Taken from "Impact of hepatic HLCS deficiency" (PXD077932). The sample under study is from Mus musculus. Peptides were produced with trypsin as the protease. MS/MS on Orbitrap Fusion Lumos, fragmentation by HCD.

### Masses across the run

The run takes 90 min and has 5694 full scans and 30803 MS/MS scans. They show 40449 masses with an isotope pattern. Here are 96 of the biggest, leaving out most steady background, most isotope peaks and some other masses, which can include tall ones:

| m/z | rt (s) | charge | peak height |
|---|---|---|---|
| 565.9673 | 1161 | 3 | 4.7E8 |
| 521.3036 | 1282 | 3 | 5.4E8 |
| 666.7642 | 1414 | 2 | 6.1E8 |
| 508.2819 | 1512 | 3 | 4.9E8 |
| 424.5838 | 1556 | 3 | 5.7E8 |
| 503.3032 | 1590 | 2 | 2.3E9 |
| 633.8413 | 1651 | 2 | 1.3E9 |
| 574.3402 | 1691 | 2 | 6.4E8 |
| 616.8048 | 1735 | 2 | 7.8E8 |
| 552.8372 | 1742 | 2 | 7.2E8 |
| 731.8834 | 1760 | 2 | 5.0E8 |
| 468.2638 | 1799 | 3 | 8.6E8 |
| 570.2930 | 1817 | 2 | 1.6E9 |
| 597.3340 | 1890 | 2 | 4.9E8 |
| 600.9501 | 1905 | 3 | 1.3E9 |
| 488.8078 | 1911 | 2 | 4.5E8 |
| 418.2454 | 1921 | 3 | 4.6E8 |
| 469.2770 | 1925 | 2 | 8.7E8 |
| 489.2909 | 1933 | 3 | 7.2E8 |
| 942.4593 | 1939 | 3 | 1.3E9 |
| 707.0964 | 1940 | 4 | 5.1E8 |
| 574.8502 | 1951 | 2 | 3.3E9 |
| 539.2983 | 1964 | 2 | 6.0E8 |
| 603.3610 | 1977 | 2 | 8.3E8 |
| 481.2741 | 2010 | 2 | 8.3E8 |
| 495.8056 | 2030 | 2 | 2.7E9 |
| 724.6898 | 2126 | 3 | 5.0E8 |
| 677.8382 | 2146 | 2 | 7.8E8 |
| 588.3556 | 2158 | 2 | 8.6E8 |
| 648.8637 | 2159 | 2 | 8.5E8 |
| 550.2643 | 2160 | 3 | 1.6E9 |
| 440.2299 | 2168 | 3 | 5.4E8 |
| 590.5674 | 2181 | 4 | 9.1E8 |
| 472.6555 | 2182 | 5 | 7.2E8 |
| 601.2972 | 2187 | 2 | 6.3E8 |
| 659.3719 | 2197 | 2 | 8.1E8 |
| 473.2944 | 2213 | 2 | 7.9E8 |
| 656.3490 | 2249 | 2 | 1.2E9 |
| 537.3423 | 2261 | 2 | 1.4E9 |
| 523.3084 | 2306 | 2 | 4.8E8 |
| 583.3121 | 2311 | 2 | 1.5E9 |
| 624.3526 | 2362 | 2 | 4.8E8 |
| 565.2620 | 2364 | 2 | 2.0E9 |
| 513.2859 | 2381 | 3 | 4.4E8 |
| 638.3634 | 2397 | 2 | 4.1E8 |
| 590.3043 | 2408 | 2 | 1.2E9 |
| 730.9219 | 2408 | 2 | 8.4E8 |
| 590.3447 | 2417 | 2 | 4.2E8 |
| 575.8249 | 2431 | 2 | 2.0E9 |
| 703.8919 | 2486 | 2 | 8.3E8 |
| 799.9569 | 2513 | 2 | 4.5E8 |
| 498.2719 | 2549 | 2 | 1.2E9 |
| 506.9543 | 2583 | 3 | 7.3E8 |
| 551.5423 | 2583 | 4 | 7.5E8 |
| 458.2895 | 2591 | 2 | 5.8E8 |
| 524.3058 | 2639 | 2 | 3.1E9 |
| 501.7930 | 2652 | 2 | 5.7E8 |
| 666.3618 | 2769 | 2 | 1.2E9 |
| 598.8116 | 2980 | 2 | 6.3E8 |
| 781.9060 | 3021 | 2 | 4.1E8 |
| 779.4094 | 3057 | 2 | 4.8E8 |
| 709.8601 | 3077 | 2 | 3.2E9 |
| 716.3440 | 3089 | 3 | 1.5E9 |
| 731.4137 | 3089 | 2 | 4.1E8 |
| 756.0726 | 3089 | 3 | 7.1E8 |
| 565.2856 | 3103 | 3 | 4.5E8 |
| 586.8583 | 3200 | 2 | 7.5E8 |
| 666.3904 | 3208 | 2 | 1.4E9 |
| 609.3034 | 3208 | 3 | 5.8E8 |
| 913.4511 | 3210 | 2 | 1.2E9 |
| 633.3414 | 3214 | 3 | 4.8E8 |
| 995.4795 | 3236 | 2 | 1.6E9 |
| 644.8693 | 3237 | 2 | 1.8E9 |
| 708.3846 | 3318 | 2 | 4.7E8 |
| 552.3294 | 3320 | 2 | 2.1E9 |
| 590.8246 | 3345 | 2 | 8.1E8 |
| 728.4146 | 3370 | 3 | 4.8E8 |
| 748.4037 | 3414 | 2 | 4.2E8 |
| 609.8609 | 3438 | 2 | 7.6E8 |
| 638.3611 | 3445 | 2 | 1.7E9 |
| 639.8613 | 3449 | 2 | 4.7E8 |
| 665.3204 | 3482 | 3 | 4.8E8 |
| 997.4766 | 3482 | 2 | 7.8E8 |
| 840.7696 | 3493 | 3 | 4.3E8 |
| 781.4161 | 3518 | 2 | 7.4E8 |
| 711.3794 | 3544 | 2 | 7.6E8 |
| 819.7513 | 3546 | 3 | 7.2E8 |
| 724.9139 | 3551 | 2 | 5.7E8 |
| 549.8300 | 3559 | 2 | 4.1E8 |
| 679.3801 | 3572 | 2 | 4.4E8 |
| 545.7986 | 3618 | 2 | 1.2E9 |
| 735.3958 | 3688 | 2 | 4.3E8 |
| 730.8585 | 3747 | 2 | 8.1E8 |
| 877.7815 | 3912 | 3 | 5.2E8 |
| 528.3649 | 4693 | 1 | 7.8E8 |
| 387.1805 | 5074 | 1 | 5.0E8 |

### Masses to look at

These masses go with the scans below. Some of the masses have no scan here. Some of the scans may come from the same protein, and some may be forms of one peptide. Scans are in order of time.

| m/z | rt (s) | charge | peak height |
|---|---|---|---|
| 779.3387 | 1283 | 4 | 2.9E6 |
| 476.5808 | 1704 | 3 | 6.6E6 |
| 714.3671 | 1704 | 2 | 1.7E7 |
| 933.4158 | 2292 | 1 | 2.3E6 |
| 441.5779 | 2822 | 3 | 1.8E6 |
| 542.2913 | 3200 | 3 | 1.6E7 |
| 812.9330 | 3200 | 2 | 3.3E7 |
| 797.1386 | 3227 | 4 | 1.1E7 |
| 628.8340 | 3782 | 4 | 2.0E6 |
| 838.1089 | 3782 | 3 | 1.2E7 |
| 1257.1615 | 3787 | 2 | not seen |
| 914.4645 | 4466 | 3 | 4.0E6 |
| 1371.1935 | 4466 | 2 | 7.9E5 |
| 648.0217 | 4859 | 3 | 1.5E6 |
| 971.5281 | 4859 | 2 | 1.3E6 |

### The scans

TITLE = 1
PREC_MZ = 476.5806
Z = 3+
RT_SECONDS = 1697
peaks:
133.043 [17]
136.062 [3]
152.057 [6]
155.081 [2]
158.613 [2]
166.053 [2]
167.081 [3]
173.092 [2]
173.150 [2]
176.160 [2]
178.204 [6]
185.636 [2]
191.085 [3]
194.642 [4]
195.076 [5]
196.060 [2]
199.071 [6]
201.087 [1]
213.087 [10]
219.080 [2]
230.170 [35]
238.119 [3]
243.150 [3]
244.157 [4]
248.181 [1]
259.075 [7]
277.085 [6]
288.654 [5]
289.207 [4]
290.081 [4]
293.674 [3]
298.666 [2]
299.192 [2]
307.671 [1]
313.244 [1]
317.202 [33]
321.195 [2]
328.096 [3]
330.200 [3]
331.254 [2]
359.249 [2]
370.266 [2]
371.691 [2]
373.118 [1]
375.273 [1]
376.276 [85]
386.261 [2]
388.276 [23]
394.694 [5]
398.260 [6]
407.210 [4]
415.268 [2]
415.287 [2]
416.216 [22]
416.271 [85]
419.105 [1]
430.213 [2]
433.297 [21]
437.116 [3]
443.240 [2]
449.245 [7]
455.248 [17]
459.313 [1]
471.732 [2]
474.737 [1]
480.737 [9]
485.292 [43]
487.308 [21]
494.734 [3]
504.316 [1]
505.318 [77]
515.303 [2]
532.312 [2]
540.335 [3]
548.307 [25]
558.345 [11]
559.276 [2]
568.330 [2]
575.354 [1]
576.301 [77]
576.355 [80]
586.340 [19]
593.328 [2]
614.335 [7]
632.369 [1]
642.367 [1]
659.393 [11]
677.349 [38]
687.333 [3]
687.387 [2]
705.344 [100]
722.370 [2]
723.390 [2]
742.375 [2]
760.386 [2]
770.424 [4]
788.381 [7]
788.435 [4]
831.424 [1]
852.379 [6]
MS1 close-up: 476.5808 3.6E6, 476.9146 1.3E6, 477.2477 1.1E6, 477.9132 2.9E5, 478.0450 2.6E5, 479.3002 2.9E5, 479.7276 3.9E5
Ion assignments:
| m/z | ion |
|---|---|
| 376.276 | y1 |
| 505.318 | y2 |
| 576.355 | y3 |
| 723.390 | y4 |
| 317.202 | b1 |
| 416.271 | b2 |
| 576.301 | b3 |
| 705.344 | b4 |
| 852.379 | b5 |
| 359.249 | y1-NH3 |
| 487.308 | y2-H2O |
| 244.157 | y2-H2O++ |
| 558.345 | y3-H2O |
| 659.393 | y4-CH4SO |
| 788.435 | y5-CH4SO |
| 398.260 | b2-H2O |
| 687.333 | b4-H2O |
| 788.381 | b5-CH4SO |
| 289.207 | a1 |
| 388.276 | a2 |
| 548.307 | a3 |
| 677.349 | a4 |
| 455.248 | parent-CH4SO+++ |
| 173.092 | internal AE-CO |
| 191.085 | internal M(+15.99)A-CO |
| 201.087 | internal AE |
| 219.080 | internal M(+15.99)A |
| 259.075 | internal EM(+15.99)-H2O |
| 277.085 | internal EM(+15.99) |
| 290.081 | internal C(+57.02)E |
| 419.105 | internal C(+57.02)EM(+15.99)-H2O |
| 437.116 | internal C(+57.02)EM(+15.99) |
| 133.043 | imm(C(cam)) |
| 230.170 | cleaved tag |
ID: (+229.16)-SVC(+57.02)EM(+15.99)AEK(+229.16) (confidence 0.99)
From: Perilipin-2 (Plin2, P43883)

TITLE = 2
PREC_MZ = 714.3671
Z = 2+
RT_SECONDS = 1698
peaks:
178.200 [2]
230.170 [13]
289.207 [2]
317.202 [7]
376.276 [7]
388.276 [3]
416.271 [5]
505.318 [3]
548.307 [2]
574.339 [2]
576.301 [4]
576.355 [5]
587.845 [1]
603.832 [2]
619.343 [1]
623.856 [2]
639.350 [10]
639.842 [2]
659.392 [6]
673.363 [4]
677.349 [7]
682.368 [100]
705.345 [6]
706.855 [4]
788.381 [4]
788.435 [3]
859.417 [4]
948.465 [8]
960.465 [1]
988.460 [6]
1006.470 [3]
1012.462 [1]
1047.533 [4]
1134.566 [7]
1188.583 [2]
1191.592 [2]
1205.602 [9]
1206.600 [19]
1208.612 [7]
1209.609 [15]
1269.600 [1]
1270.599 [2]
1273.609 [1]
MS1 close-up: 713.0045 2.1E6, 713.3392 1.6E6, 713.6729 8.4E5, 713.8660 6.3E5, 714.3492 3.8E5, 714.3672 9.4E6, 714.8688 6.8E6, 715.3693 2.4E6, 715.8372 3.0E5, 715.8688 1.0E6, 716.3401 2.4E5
Same neutral mass as scan 1, at another charge and at about the same time. The peaks in common include that scan's b1, b2, b3, b4, y1, y2 and y3.
Ion assignments:
| m/z | ion |
|---|---|
| 376.276 | y1 |
| 505.318 | y2 |
| 576.355 | y3 |
| 1012.462 | y6 |
| 317.202 | b1 |
| 416.271 | b2 |
| 576.301 | b3 |
| 705.345 | b4 |
| 659.392 | y4-CH4SO |
| 788.435 | y5-CH4SO |
| 948.465 | y6-CH4SO |
| 1047.533 | y7-CH4SO |
| 788.381 | b5-CH4SO |
| 859.417 | b6-CH4SO |
| 988.460 | b7-CH4SO |
| 289.207 | a1 |
| 388.276 | a2 |
| 548.307 | a3 |
| 677.349 | a4 |
| 682.368 | parent-CH4SO++ |
| 230.170 | cleaved tag |
ID: (+229.16)-SVC(+57.02)EM(+15.99)AEK(+229.16) (confidence 0.90)
From: Perilipin-2 (Plin2, P43883)

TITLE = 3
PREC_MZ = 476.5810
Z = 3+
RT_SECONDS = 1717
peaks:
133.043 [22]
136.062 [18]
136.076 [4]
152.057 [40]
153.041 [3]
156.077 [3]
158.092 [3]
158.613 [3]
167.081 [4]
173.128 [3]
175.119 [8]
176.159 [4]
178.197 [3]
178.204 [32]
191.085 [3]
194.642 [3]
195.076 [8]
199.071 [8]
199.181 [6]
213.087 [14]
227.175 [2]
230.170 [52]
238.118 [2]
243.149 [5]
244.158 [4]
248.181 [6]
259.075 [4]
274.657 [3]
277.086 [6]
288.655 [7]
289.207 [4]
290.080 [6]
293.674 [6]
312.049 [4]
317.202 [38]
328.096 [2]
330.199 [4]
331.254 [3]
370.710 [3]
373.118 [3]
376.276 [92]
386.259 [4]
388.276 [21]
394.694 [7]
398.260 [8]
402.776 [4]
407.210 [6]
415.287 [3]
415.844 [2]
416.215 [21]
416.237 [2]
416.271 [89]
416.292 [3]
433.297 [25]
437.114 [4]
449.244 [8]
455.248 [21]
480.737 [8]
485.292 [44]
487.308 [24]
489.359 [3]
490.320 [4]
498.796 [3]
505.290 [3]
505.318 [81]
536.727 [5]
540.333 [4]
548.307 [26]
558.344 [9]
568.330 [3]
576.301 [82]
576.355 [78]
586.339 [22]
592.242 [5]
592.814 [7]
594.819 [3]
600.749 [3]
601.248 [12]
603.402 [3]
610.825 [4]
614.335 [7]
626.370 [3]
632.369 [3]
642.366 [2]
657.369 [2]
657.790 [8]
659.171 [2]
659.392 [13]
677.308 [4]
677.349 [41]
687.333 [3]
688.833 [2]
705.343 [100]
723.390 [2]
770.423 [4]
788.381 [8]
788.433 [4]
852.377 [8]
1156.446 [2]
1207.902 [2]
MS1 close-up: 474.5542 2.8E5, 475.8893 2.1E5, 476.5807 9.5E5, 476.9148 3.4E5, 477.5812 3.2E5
The same precursor as scan 1 and at about the same time. Shared peaks include scan 1's b2, b3, b4, b5, y1, y2, y3 and y4.
Ion assignments:
| m/z | ion |
|---|---|
| 376.276 | y1 |
| 505.318 | y2 |
| 576.355 | y3 |
| 723.390 | y4 |
| 317.202 | b1 |
| 416.271 | b2 |
| 576.301 | b3 |
| 705.343 | b4 |
| 852.377 | b5 |
| 487.308 | y2-H2O |
| 244.158 | y2-H2O++ |
| 558.344 | y3-H2O |
| 659.392 | y4-CH4SO |
| 788.433 | y5-CH4SO |
| 398.260 | b2-H2O |
| 687.333 | b4-H2O |
| 788.381 | b5-CH4SO |
| 289.207 | a1 |
| 388.276 | a2 |
| 548.307 | a3 |
| 677.349 | a4 |
| 455.248 | parent-CH4SO+++ |
| 259.075 | internal EM(+15.99)-H2O |
| 277.086 | internal EM(+15.99) |
| 290.080 | internal C(+57.02)E |
| 437.114 | internal C(+57.02)EM(+15.99) |
| 133.043 | imm(C(cam)) |
| 230.170 | cleaved tag |
ID: (+229.16)-SVC(+57.02)EM(+15.99)AEK(+229.16) (confidence 0.99)
From: Perilipin-2 (Plin2, P43883)

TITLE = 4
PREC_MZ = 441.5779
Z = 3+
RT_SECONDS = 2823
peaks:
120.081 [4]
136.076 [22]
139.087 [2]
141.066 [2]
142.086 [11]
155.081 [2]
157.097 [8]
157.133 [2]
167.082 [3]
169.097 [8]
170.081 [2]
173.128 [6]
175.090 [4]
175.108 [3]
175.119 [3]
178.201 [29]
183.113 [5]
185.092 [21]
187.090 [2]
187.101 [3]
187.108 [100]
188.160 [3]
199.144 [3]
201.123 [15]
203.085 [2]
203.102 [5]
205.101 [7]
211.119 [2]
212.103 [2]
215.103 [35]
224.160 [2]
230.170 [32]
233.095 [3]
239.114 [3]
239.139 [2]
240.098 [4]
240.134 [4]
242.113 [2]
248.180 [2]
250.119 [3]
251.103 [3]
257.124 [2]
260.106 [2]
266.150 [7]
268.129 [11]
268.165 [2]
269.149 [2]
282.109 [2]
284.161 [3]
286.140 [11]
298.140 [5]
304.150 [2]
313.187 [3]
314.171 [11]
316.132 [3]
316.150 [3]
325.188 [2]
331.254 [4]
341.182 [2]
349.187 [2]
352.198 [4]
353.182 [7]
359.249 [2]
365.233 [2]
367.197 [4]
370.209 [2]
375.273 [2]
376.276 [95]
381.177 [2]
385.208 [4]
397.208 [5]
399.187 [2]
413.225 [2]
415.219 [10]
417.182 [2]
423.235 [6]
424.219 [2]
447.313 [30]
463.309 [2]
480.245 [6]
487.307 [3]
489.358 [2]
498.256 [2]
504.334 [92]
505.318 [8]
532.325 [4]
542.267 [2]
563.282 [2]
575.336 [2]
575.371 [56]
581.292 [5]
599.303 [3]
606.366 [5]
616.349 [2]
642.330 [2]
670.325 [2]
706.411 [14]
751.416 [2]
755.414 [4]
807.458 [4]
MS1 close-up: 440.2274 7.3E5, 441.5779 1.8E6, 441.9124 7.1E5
Ion assignments:
| m/z | ion |
|---|---|
| 376.276 | y1 |
| 447.313 | y2 |
| 224.160 | y2++ |
| 504.334 | y3 |
| 575.371 | y4 |
| 706.411 | y5 |
| 807.458 | y6 |
| 215.103 | b2 |
| 314.171 | b3 |
| 415.219 | b4 |
| 359.249 | y1-NH3 |
| 487.307 | y3-NH3 |
| 397.208 | b4-H2O |
| 498.256 | b5-H2O |
| 599.303 | b6-H2O |
| 187.108 | a2 |
| 173.128 | internal VT-CO |
| 175.090 | internal MA-CO |
| 175.108 | internal TT-CO |
| 183.113 | internal VT-H2O |
| 185.092 | internal TT-H2O |
| 199.144 | internal VV |
| 201.123 | internal VT |
| 203.085 | internal MA |
| 203.102 | internal TT |
| 205.101 | internal TM-CO |
| 233.095 | internal TM |
| 260.106 | internal MAG |
| 286.140 | internal TTT-H2O |
| 304.150 | internal TTT |
| 230.170 | cleaved tag |
ID: DVVTTTMAGAK(+229.16) (confidence 0.99)
From: Perilipin-2 (Plin2, P43883)

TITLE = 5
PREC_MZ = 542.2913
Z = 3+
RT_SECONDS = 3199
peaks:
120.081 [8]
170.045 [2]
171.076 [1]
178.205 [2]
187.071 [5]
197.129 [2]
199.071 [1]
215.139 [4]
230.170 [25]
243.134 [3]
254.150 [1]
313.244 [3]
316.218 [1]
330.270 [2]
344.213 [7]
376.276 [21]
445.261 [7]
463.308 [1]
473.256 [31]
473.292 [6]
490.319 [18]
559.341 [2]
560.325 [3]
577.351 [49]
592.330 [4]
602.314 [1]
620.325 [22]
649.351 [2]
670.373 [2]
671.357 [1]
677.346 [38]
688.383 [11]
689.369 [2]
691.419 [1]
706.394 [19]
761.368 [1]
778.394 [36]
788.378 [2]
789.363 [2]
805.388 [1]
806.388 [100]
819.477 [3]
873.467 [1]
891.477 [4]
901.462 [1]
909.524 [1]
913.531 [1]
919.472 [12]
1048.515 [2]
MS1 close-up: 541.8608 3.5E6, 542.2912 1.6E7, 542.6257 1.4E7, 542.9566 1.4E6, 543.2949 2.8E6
Ion assignments:
| m/z | ion |
|---|---|
| 376.276 | y1 |
| 490.319 | y2 |
| 577.351 | y3 |
| 706.394 | y4 |
| 819.477 | y5 |
| 344.213 | b1 |
| 473.256 | b2 |
| 620.325 | b3 |
| 677.346 | b4 |
| 806.388 | b5 |
| 919.472 | b6 |
| 1048.515 | b7 |
| 473.292 | y2-NH3 |
| 559.341 | y3-H2O |
| 560.325 | y3-NH3 |
| 688.383 | y4-H2O |
| 689.369 | y4-NH3 |
| 602.314 | b3-H2O |
| 788.378 | b5-H2O |
| 789.363 | b5-NH3 |
| 901.462 | b6-H2O |
| 316.218 | a1 |
| 445.261 | a2 |
| 592.330 | a3 |
| 649.351 | a4 |
| 778.394 | a5 |
| 891.477 | a6 |
| 187.071 | internal GE |
| 215.139 | internal EL-CO |
| 243.134 | internal EL |
| 120.081 | imm(F) |
| 230.170 | cleaved tag |
ID: (+229.16)-NEFGELESNK(+229.16) (confidence 0.99)
From: Protein-glutamine gamma-glutamyltransferase 2 (Tgm2, P21981)

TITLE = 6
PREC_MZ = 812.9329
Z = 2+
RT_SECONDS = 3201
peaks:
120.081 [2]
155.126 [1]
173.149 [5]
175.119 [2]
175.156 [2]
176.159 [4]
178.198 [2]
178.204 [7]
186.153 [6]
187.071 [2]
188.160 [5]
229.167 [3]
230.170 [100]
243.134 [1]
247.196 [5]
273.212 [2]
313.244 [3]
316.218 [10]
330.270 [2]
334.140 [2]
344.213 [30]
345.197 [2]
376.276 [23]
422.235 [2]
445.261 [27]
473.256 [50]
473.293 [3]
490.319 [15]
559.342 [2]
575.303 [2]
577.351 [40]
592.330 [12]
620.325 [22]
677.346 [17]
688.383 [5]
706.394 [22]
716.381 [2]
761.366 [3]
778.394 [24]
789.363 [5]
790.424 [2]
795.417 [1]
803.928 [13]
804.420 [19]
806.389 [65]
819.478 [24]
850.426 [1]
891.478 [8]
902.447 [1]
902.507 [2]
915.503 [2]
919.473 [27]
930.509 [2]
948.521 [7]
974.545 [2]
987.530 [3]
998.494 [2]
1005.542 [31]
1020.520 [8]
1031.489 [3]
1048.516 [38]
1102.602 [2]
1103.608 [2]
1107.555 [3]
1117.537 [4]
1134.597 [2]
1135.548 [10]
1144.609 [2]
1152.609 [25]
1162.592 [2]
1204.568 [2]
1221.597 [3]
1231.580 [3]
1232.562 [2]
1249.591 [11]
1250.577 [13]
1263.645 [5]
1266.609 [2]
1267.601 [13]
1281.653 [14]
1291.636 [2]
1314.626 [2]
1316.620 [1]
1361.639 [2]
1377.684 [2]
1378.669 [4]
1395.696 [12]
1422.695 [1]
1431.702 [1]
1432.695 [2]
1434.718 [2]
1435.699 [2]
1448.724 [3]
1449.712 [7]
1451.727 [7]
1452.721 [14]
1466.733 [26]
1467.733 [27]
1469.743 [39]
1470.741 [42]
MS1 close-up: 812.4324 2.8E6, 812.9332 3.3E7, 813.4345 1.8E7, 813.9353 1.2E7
The same neutral mass as scan 5, in a different charge state and at about the same time. Recurring here: scan 5's b5, b6, b7, y1, y2, y3, y4 and y5.
Ion assignments:
| m/z | ion |
|---|---|
| 376.276 | y1 |
| 490.319 | y2 |
| 577.351 | y3 |
| 706.394 | y4 |
| 819.478 | y5 |
| 948.521 | y6 |
| 1005.542 | y7 |
| 1152.609 | y8 |
| 1281.653 | y9 |
| 344.213 | b1 |
| 473.256 | b2 |
| 620.325 | b3 |
| 677.346 | b4 |
| 806.389 | b5 |
| 919.473 | b6 |
| 1048.516 | b7 |
| 1135.548 | b8 |
| 1249.591 | b9 |
| 473.293 | y2-NH3 |
| 559.342 | y3-H2O |
| 688.383 | y4-H2O |
| 930.509 | y6-H2O |
| 987.530 | y7-H2O |
| 1134.597 | y8-H2O |
| 1263.645 | y9-H2O |
| 789.363 | b5-NH3 |
| 902.447 | b6-NH3 |
| 1031.489 | b7-NH3 |
| 1117.537 | b8-H2O |
| 1231.580 | b9-H2O |
| 1232.562 | b9-NH3 |
| 316.218 | a1 |
| 445.261 | a2 |
| 592.330 | a3 |
| 778.394 | a5 |
| 891.478 | a6 |
| 1020.520 | a7 |
| 1107.555 | a8 |
| 1221.597 | a9 |
| 803.928 | parent-H2O++ |
| 804.420 | parent-NH3++ |
| 187.071 | internal GE |
| 243.134 | internal EL |
| 334.140 | internal EFG |
| 120.081 | imm(F) |
| 230.170 | cleaved tag |
ID: (+229.16)-NEFGELESNK(+229.16) (confidence 0.99)
From: Protein-glutamine gamma-glutamyltransferase 2 (Tgm2, P21981)

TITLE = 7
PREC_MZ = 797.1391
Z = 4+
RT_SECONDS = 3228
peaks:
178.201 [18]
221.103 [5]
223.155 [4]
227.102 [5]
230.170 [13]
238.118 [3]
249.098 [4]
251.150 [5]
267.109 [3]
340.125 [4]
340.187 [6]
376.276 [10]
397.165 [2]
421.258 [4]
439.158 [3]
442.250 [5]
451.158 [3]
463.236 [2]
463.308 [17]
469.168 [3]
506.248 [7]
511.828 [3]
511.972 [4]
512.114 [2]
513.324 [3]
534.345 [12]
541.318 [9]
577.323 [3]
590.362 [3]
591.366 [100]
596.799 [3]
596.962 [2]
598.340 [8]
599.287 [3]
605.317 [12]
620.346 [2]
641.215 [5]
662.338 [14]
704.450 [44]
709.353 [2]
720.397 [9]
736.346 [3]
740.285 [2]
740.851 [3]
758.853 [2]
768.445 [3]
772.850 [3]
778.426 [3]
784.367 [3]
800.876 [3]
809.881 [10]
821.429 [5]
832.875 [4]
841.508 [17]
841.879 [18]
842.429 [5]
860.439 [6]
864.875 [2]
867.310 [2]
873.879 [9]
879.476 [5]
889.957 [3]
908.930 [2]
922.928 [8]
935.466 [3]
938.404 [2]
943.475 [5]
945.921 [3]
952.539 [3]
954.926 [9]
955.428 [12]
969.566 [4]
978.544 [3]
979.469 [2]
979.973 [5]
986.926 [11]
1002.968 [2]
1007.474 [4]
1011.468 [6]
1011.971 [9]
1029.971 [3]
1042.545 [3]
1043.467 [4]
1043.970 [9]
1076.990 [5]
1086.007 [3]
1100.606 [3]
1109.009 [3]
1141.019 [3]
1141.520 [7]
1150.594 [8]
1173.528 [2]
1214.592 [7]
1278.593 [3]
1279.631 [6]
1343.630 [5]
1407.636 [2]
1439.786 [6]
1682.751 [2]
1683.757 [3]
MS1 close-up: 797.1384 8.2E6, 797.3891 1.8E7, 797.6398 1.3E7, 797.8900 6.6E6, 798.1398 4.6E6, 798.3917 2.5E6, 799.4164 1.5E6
Ion assignments:
| m/z | ion |
|---|---|
| 376.276 | y1 |
| 463.308 | y2 |
| 534.345 | y3 |
| 591.366 | y4 |
| 704.450 | y5 |
| 841.508 | y6 |
| 421.258 | y6++ |
| 969.566 | y7 |
| 1100.606 | y8 |
| 1439.786 | y11 |
| 720.397 | y11++ |
| 821.429 | y13++ |
| 889.957 | y14++ |
| 506.248 | b2 |
| 605.317 | b3 |
| 662.338 | b4 |
| 860.439 | b6 |
| 1007.474 | b7 |
| 1278.593 | b10 |
| 1407.636 | b11 |
| 772.850 | b12++ |
| 873.879 | b14++ |
| 986.926 | b16++ |
| 1043.467 | b17++ |
| 223.155 | y2-H2O++ |
| 952.539 | y7-NH3 |
| 598.340 | y9-H2O++ |
| 442.250 | b2-CH4SO |
| 541.318 | b3-CH4SO |
| 842.429 | b6-H2O |
| 943.475 | b7-CH4SO |
| 1042.545 | b8-CH4SO |
| 1214.592 | b10-CH4SO |
| 1343.630 | b11-CH4SO |
| 1682.751 | b14-CH4SO |
| 864.875 | b14-H2O++ |
| 577.323 | a3 |
| 227.102 | internal PE |
| 249.098 | internal EH-H2O |
| 251.150 | internal HL |
| 267.109 | internal EH |
| 340.125 | internal HSD |
| 340.187 | internal PEL |
| 397.165 | internal MQH |
| 439.158 | internal GDEH |
| 469.168 | internal DEHS |
| 599.287 | internal PELMQ |
| 736.346 | internal PELMQH |
| 230.170 | cleaved tag |
| 1043.970 | b17++ M+1 |
| 1683.757 | b14-CH4SO M+1 |
ID: (+229.16)-M(+15.99)EVGPTM(+15.99)VGDEHSDPELMQHLGASK(+229.16) (confidence 0.99)
From: GTP cyclohydrolase 1 feedback regulatory protein (Gchfr, P99025)

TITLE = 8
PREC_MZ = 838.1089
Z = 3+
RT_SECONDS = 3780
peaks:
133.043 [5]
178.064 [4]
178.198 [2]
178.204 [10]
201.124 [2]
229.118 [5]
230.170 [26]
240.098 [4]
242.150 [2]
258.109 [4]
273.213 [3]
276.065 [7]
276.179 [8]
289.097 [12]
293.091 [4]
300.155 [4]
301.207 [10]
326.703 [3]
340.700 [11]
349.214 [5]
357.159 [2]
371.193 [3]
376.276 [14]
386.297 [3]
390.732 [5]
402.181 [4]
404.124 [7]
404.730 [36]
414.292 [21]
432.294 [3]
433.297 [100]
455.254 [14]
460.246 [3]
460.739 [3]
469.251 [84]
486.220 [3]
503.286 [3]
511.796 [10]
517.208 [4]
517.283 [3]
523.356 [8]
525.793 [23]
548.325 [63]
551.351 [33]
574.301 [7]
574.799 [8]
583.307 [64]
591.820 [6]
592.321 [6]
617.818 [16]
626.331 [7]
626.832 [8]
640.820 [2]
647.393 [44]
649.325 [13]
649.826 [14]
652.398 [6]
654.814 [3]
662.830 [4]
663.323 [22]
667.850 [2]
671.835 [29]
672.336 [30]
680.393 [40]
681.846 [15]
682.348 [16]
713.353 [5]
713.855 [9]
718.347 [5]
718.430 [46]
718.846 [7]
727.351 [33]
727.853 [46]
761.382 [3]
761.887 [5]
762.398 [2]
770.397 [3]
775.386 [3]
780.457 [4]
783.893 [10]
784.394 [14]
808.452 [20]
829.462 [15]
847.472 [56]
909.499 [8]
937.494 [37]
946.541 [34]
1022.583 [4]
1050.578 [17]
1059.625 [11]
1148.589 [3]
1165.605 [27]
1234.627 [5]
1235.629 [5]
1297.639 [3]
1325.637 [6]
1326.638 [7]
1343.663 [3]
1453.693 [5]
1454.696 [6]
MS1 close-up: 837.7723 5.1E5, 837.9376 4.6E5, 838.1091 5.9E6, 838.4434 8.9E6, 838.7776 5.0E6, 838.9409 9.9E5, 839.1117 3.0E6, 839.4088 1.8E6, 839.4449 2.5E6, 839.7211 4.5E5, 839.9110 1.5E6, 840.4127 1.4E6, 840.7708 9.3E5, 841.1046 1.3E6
Ion assignments:
| m/z | ion |
|---|---|
| 376.276 | y1 |
| 433.297 | y2 |
| 548.325 | y3 |
| 647.393 | y4 |
| 718.430 | y5 |
| 847.472 | y6 |
| 946.541 | y7 |
| 1059.625 | y8 |
| 301.207 | b1 |
| 414.292 | b2 |
| 551.351 | b3 |
| 276.179 | b3++ |
| 680.393 | b4 |
| 340.700 | b4++ |
| 808.452 | b5 |
| 404.730 | b5++ |
| 937.494 | b6 |
| 469.251 | b6++ |
| 1050.578 | b7 |
| 525.793 | b7++ |
| 1165.605 | b8 |
| 583.307 | b8++ |
| 1325.637 | b9 |
| 663.323 | b9++ |
| 1453.693 | b10 |
| 727.351 | b10++ |
| 783.893 | b11++ |
| 829.462 | y6-H2O |
| 460.246 | b6-H2O++ |
| 460.739 | b6-NH3++ |
| 517.283 | b7-NH3++ |
| 1148.589 | b8-NH3 |
| 574.301 | b8-H2O++ |
| 574.799 | b8-NH3++ |
| 654.814 | b9-NH3++ |
| 718.347 | b10-H2O++ |
| 775.386 | b11-NH3++ |
| 273.213 | a1 |
| 386.297 | a2 |
| 523.356 | a3 |
| 652.398 | a4 |
| 780.457 | a5 |
| 909.499 | a6 |
| 1022.583 | a7 |
| 1297.639 | a9 |
| 201.124 | internal ID-CO |
| 229.118 | internal ID |
| 240.098 | internal EQ-H2O |
| 242.150 | internal QL |
| 258.109 | internal EQ |
| 276.065 | internal DC(+57.02) |
| 289.097 | internal C(+57.02)Q |
| 300.155 | internal VEA |
| 371.193 | internal QEI |
| 402.181 | internal C(+57.02)QL |
| 404.124 | internal DC(+57.02)Q |
| 486.220 | internal QEID |
| 517.208 | internal IDC(+57.02)Q |
| 133.043 | imm(C(cam)) |
| 230.170 | cleaved tag |
| 718.846 | b10-H2O++ M+1 |
| 727.853 | b10++ M+1 |
| 784.394 | b11++ M+1 |
| 1326.638 | b9 M+1 |
| 1454.696 | b10 M+1 |
ID: (+229.16)-ALHEQEIDC(+57.02)QLVEAVDGK(+229.16) (confidence 0.99)
From: Procollagen galactosyltransferase 1 (Colgalt1, Q8K297)

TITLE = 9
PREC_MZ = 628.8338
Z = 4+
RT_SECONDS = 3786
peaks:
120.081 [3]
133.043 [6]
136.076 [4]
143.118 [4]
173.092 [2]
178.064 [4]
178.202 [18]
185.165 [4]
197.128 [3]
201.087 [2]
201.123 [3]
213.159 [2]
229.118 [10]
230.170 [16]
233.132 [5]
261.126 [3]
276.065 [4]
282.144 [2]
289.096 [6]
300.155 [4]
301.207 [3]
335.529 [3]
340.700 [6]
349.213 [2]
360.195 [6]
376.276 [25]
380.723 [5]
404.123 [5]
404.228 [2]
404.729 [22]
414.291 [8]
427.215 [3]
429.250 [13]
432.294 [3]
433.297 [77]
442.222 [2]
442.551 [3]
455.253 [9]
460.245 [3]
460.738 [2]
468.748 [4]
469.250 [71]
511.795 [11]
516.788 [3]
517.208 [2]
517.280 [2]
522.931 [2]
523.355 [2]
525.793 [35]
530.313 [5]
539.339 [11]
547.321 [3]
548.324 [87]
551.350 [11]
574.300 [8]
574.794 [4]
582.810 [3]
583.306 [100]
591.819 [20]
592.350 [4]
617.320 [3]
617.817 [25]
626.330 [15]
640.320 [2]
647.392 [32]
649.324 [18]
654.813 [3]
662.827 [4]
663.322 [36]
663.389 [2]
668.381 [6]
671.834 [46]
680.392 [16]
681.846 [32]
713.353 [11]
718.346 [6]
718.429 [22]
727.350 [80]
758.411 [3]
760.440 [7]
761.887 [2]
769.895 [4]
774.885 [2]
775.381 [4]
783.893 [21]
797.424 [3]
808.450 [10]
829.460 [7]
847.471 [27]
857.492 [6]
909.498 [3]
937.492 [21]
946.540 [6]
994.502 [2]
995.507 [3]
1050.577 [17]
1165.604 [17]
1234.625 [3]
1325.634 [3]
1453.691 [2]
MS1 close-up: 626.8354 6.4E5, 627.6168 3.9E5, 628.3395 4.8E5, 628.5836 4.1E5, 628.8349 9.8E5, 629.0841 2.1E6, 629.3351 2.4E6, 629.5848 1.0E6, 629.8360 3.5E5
Same neutral mass as scan 8, at another charge and at about the same time. The peaks in common include that scan's b11++, y1, y2, y3, y4, y5, y6 and y7.
Ion assignments:
| m/z | ion |
|---|---|
| 376.276 | y1 |
| 433.297 | y2 |
| 548.324 | y3 |
| 647.392 | y4 |
| 718.429 | y5 |
| 847.471 | y6 |
| 946.540 | y7 |
| 530.313 | y8++ |
| 301.207 | b1 |
| 414.291 | b2 |
| 551.350 | b3 |
| 680.392 | b4 |
| 340.700 | b4++ |
| 808.450 | b5 |
| 404.729 | b5++ |
| 937.492 | b6 |
| 469.250 | b6++ |
| 1050.577 | b7 |
| 525.793 | b7++ |
| 1165.604 | b8 |
| 583.306 | b8++ |
| 1325.634 | b9 |
| 663.322 | b9++ |
| 1453.691 | b10 |
| 727.350 | b10++ |
| 783.893 | b11++ |
| 829.460 | y6-H2O |
| 460.245 | b6-H2O++ |
| 460.738 | b6-NH3++ |
| 516.788 | b7-H2O++ |
| 517.280 | b7-NH3++ |
| 574.300 | b8-H2O++ |
| 574.794 | b8-NH3++ |
| 654.813 | b9-NH3++ |
| 718.346 | b10-H2O++ |
| 774.885 | b11-H2O++ |
| 775.381 | b11-NH3++ |
| 523.355 | a3 |
| 909.498 | a6 |
| 173.092 | internal EA-CO |
| 185.165 | internal LV-CO |
| 201.087 | internal EA |
| 201.123 | internal ID-CO |
| 213.159 | internal LV |
| 229.118 | internal ID |
| 276.065 | internal DC(+57.02) |
| 282.144 | internal VEA-H2O |
| 289.096 | internal C(+57.02)Q |
| 300.155 | internal VEA |
| 404.123 | internal DC(+57.02)Q |
| 517.208 | internal IDC(+57.02)Q |
| 133.043 | imm(C(cam)) |
| 230.170 | cleaved tag |
ID: (+229.16)-ALHEQEIDC(+57.02)QLVEAVDGK(+229.16) (confidence 0.99)
From: Procollagen galactosyltransferase 1 (Colgalt1, Q8K297)

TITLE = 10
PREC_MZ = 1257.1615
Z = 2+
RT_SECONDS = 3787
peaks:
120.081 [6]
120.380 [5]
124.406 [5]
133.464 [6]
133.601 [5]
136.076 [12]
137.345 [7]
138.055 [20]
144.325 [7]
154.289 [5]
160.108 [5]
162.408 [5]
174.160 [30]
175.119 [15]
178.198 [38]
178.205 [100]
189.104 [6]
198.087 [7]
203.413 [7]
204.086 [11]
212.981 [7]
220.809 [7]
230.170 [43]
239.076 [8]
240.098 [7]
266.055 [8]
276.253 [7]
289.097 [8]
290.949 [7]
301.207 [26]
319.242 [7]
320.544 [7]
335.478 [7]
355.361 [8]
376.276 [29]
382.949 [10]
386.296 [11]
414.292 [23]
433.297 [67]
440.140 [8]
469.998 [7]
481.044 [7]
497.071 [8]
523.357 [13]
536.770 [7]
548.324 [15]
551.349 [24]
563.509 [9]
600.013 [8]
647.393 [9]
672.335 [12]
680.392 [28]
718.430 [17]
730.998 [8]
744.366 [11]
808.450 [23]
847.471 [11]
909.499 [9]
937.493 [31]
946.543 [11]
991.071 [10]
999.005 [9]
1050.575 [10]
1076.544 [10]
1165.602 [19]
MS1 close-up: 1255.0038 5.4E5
Ion assignments:
| m/z | ion |
|---|---|
| 376.276 | y1 |
| 433.297 | y2 |
| 548.324 | y3 |
| 647.393 | y4 |
| 718.430 | y5 |
| 847.471 | y6 |
| 946.543 | y7 |
| 301.207 | b1 |
| 414.292 | b2 |
| 551.349 | b3 |
| 680.392 | b4 |
| 808.450 | b5 |
| 937.493 | b6 |
| 1050.575 | b7 |
| 1165.602 | b8 |
| 386.296 | a2 |
| 523.357 | a3 |
| 909.499 | a6 |
| 230.170 | cleaved tag |
ID: (+229.16)-ALHEQEIDC(+57.02)QLVEAVDGK(+229.16) as its M+1 isotope (confidence 0.99)
From: Procollagen galactosyltransferase 1 (Colgalt1, Q8K297)

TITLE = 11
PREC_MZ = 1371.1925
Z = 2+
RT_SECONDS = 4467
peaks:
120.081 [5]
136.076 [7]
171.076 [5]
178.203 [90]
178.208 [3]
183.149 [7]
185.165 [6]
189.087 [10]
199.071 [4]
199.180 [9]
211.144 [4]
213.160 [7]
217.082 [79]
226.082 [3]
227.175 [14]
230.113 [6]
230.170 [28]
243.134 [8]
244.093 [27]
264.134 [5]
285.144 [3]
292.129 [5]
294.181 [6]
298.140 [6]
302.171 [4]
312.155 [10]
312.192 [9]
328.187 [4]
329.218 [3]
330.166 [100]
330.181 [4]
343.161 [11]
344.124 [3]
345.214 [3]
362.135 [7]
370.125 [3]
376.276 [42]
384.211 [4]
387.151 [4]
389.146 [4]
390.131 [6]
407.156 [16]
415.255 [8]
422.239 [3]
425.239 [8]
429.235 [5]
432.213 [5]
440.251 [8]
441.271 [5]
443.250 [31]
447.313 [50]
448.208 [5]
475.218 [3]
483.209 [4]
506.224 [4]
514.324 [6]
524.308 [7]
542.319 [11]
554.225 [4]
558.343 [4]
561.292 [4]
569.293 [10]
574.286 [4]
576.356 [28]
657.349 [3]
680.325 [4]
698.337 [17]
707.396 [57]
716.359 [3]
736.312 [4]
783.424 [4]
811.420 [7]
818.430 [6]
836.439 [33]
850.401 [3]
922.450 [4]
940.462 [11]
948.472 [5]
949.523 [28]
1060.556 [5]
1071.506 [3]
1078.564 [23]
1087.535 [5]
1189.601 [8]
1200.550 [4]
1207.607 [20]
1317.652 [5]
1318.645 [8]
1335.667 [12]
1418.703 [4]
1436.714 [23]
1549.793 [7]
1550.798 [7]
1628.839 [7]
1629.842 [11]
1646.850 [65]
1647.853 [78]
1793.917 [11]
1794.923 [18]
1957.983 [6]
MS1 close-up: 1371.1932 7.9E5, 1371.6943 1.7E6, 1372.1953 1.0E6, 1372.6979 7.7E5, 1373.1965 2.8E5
Ion assignments:
| m/z | ion |
|---|---|
| 376.276 | y1 |
| 447.313 | y2 |
| 576.356 | y3 |
| 707.396 | y4 |
| 836.439 | y5 |
| 949.523 | y6 |
| 1078.564 | y7 |
| 1207.607 | y8 |
| 1335.667 | y9 |
| 1436.714 | y10 |
| 1549.793 | y11 |
| 1646.850 | y12 |
| 1793.917 | y13 |
| 217.082 | b2 |
| 330.166 | b3 |
| 443.250 | b4 |
| 542.319 | b5 |
| 657.349 | b6 |
| 948.472 | b8 |
| 558.343 | y3-H2O |
| 818.430 | y5-H2O |
| 1060.556 | y7-H2O |
| 1189.601 | y8-H2O |
| 1317.652 | y9-H2O |
| 1318.645 | y9-NH3 |
| 1418.703 | y10-H2O |
| 1628.839 | y12-H2O |
| 199.071 | b2-H2O |
| 312.155 | b3-H2O |
| 425.239 | b4-H2O |
| 524.308 | b5-H2O |
| 189.087 | a2 |
| 302.171 | a3 |
| 415.255 | a4 |
| 514.324 | a5 |
| 183.149 | internal PL-CO |
| 185.165 | internal LV-CO |
| 199.180 | internal LL-CO |
| 211.144 | internal PL |
| 213.160 | internal LV |
| 227.175 | internal LL |
| 230.113 | internal TQ |
| 243.134 | internal EL |
| 244.093 | internal DQ |
| 264.134 | internal QY-CO |
| 292.129 | internal QY |
| 294.181 | internal PLT-H2O |
| 312.192 | internal PLT |
| 328.187 | internal LVD |
| 343.161 | internal VDQ |
| 387.151 | internal QEE |
| 390.131 | internal EME |
| 407.156 | internal DQY |
| 440.251 | internal PLTQ |
| 441.271 | internal LLVD |
| 506.224 | internal VDQY |
| 554.225 | internal DQYF |
| 569.293 | internal PLTQE |
| 698.337 | internal PLTQEE |
| 120.081 | imm(F) |
| 136.076 | imm(Y) |
| 230.170 | cleaved tag |
| 1550.798 | y11 M+1 |
| 1629.842 | y12-H2O M+1 |
| 1647.853 | y12 M+1 |
| 1794.923 | y13 M+1 |
ID: SELLVDQYFPLTQEELEMEAK(+229.16) (confidence 0.99)
From: Perilipin-2 (Plin2, P43883)

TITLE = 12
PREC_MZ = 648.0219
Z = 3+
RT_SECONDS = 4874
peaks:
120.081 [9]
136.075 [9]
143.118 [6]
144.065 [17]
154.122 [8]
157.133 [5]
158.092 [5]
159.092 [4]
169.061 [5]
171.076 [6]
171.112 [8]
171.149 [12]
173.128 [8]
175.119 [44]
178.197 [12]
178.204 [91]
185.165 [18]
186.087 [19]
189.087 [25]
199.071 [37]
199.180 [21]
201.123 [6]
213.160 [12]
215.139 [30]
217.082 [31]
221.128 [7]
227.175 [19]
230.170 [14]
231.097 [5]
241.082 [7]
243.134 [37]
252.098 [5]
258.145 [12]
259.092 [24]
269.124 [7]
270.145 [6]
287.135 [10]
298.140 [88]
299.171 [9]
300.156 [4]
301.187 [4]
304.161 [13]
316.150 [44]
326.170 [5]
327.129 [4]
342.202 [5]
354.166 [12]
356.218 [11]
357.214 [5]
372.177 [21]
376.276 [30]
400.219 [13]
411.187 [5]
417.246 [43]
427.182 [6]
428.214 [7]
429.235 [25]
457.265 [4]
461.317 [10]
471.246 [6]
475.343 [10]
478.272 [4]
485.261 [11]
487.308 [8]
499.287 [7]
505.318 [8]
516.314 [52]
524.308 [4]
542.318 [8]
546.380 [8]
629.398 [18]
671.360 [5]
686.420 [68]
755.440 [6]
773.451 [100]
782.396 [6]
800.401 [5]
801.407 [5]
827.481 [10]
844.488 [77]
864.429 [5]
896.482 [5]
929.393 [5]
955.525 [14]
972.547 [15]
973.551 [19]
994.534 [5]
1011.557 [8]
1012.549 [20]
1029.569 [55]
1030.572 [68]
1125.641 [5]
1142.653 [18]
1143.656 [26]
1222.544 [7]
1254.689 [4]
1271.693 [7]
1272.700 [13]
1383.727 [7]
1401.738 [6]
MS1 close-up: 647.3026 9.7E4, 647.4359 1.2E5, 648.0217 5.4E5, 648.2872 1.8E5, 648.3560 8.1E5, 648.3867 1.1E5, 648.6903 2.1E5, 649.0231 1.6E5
Ion assignments:
| m/z | ion |
|---|---|
| 175.119 | y1 |
| 304.161 | y2 |
| 417.246 | y3 |
| 516.314 | y4 |
| 629.398 | y5 |
| 686.420 | y6 |
| 773.451 | y7 |
| 844.488 | y8 |
| 972.547 | y9 |
| 1029.569 | y10 |
| 1142.653 | y11 |
| 1271.693 | y12 |
| 217.082 | b2 |
| 316.150 | b3 |
| 429.235 | b4 |
| 542.318 | b5 |
| 671.360 | b6 |
| 800.401 | b7 |
| 158.092 | y1-NH3 |
| 287.135 | y2-NH3 |
| 400.219 | y3-NH3 |
| 499.287 | y4-NH3 |
| 755.440 | y7-H2O |
| 955.525 | y9-NH3 |
| 1011.557 | y10-H2O |
| 1012.549 | y10-NH3 |
| 199.071 | b2-H2O |
| 298.140 | b3-H2O |
| 524.308 | b5-H2O |
| 782.396 | b7-H2O |
| 189.087 | a2 |
| 143.118 | internal LG-CO |
| 171.112 | internal LG |
| 173.128 | internal TV-CO |
| 185.165 | internal VL-CO |
| 186.087 | internal GQ |
| 199.180 | internal LL-CO |
| 201.123 | internal TV |
| 213.160 | internal VL |
| 215.139 | internal LE-CO |
| 227.175 | internal LL |
| 231.097 | internal EE-CO |
| 241.082 | internal EE-H2O |
| 243.134 | internal LE |
| 258.145 | internal SGL |
| 259.092 | internal EE |
| 299.171 | internal LGQ |
| 300.156 | internal ELG |
| 342.202 | internal VLE |
| 354.166 | internal LEE-H2O |
| 356.218 | internal LLE |
| 357.214 | internal SGLV |
| 372.177 | internal LEE |
| 428.214 | internal ELGQ |
| 485.261 | internal LLEE |
| 973.551 | y9 M+1 |
| 1030.572 | y10 M+1 |
ID: DTVLLEELGQASGLVLER (confidence 0.99)
From: Methyltransferase-like 26 (Mettl26, Q9DCS2)

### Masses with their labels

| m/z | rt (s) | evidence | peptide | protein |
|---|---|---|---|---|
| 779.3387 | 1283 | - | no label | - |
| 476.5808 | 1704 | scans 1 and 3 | (+229.16)-SVC(+57.02)EM(+15.99)AEK(+229.16) | Plin2 |
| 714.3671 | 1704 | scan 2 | (+229.16)-SVC(+57.02)EM(+15.99)AEK(+229.16) | Plin2 |
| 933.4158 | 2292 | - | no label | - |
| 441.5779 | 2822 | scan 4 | DVVTTTMAGAK(+229.16) | Plin2 |
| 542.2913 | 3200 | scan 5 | (+229.16)-NEFGELESNK(+229.16) | Tgm2 |
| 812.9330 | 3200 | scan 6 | (+229.16)-NEFGELESNK(+229.16) | Tgm2 |
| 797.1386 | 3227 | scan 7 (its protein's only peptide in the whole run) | (+229.16)-M(+15.99)EVGPTM(+15.99)VGDEHSDPELMQHLGASK(+229.16) | Gchfr (rests on one peptide) |
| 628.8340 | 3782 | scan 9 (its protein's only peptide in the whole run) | (+229.16)-ALHEQEIDC(+57.02)QLVEAVDGK(+229.16) | Colgalt1 (rests on one peptide) |
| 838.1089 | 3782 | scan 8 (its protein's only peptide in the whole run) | (+229.16)-ALHEQEIDC(+57.02)QLVEAVDGK(+229.16) | Colgalt1 (rests on one peptide) |
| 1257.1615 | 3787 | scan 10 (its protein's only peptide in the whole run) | (+229.16)-ALHEQEIDC(+57.02)QLVEAVDGK(+229.16) as its M+1 isotope | Colgalt1 (rests on one peptide) |
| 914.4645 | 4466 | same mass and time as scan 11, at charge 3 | SELLVDQYFPLTQEELEMEAK(+229.16) | Plin2 |
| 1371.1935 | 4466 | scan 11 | SELLVDQYFPLTQEELEMEAK(+229.16) | Plin2 |
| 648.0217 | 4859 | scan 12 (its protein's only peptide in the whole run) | DTVLLEELGQASGLVLER | Mettl26 (rests on one peptide) |
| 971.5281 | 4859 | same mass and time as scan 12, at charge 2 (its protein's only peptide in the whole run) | DTVLLEELGQASGLVLER | Mettl26 (rests on one peptide) |

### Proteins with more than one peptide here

- Scans 1, 2, 3, 4 and 11: 3 peptides of Perilipin-2 (Plin2, P43883). These scans cover residues 45-52, 117-127 and 181-201 of its 425 residues.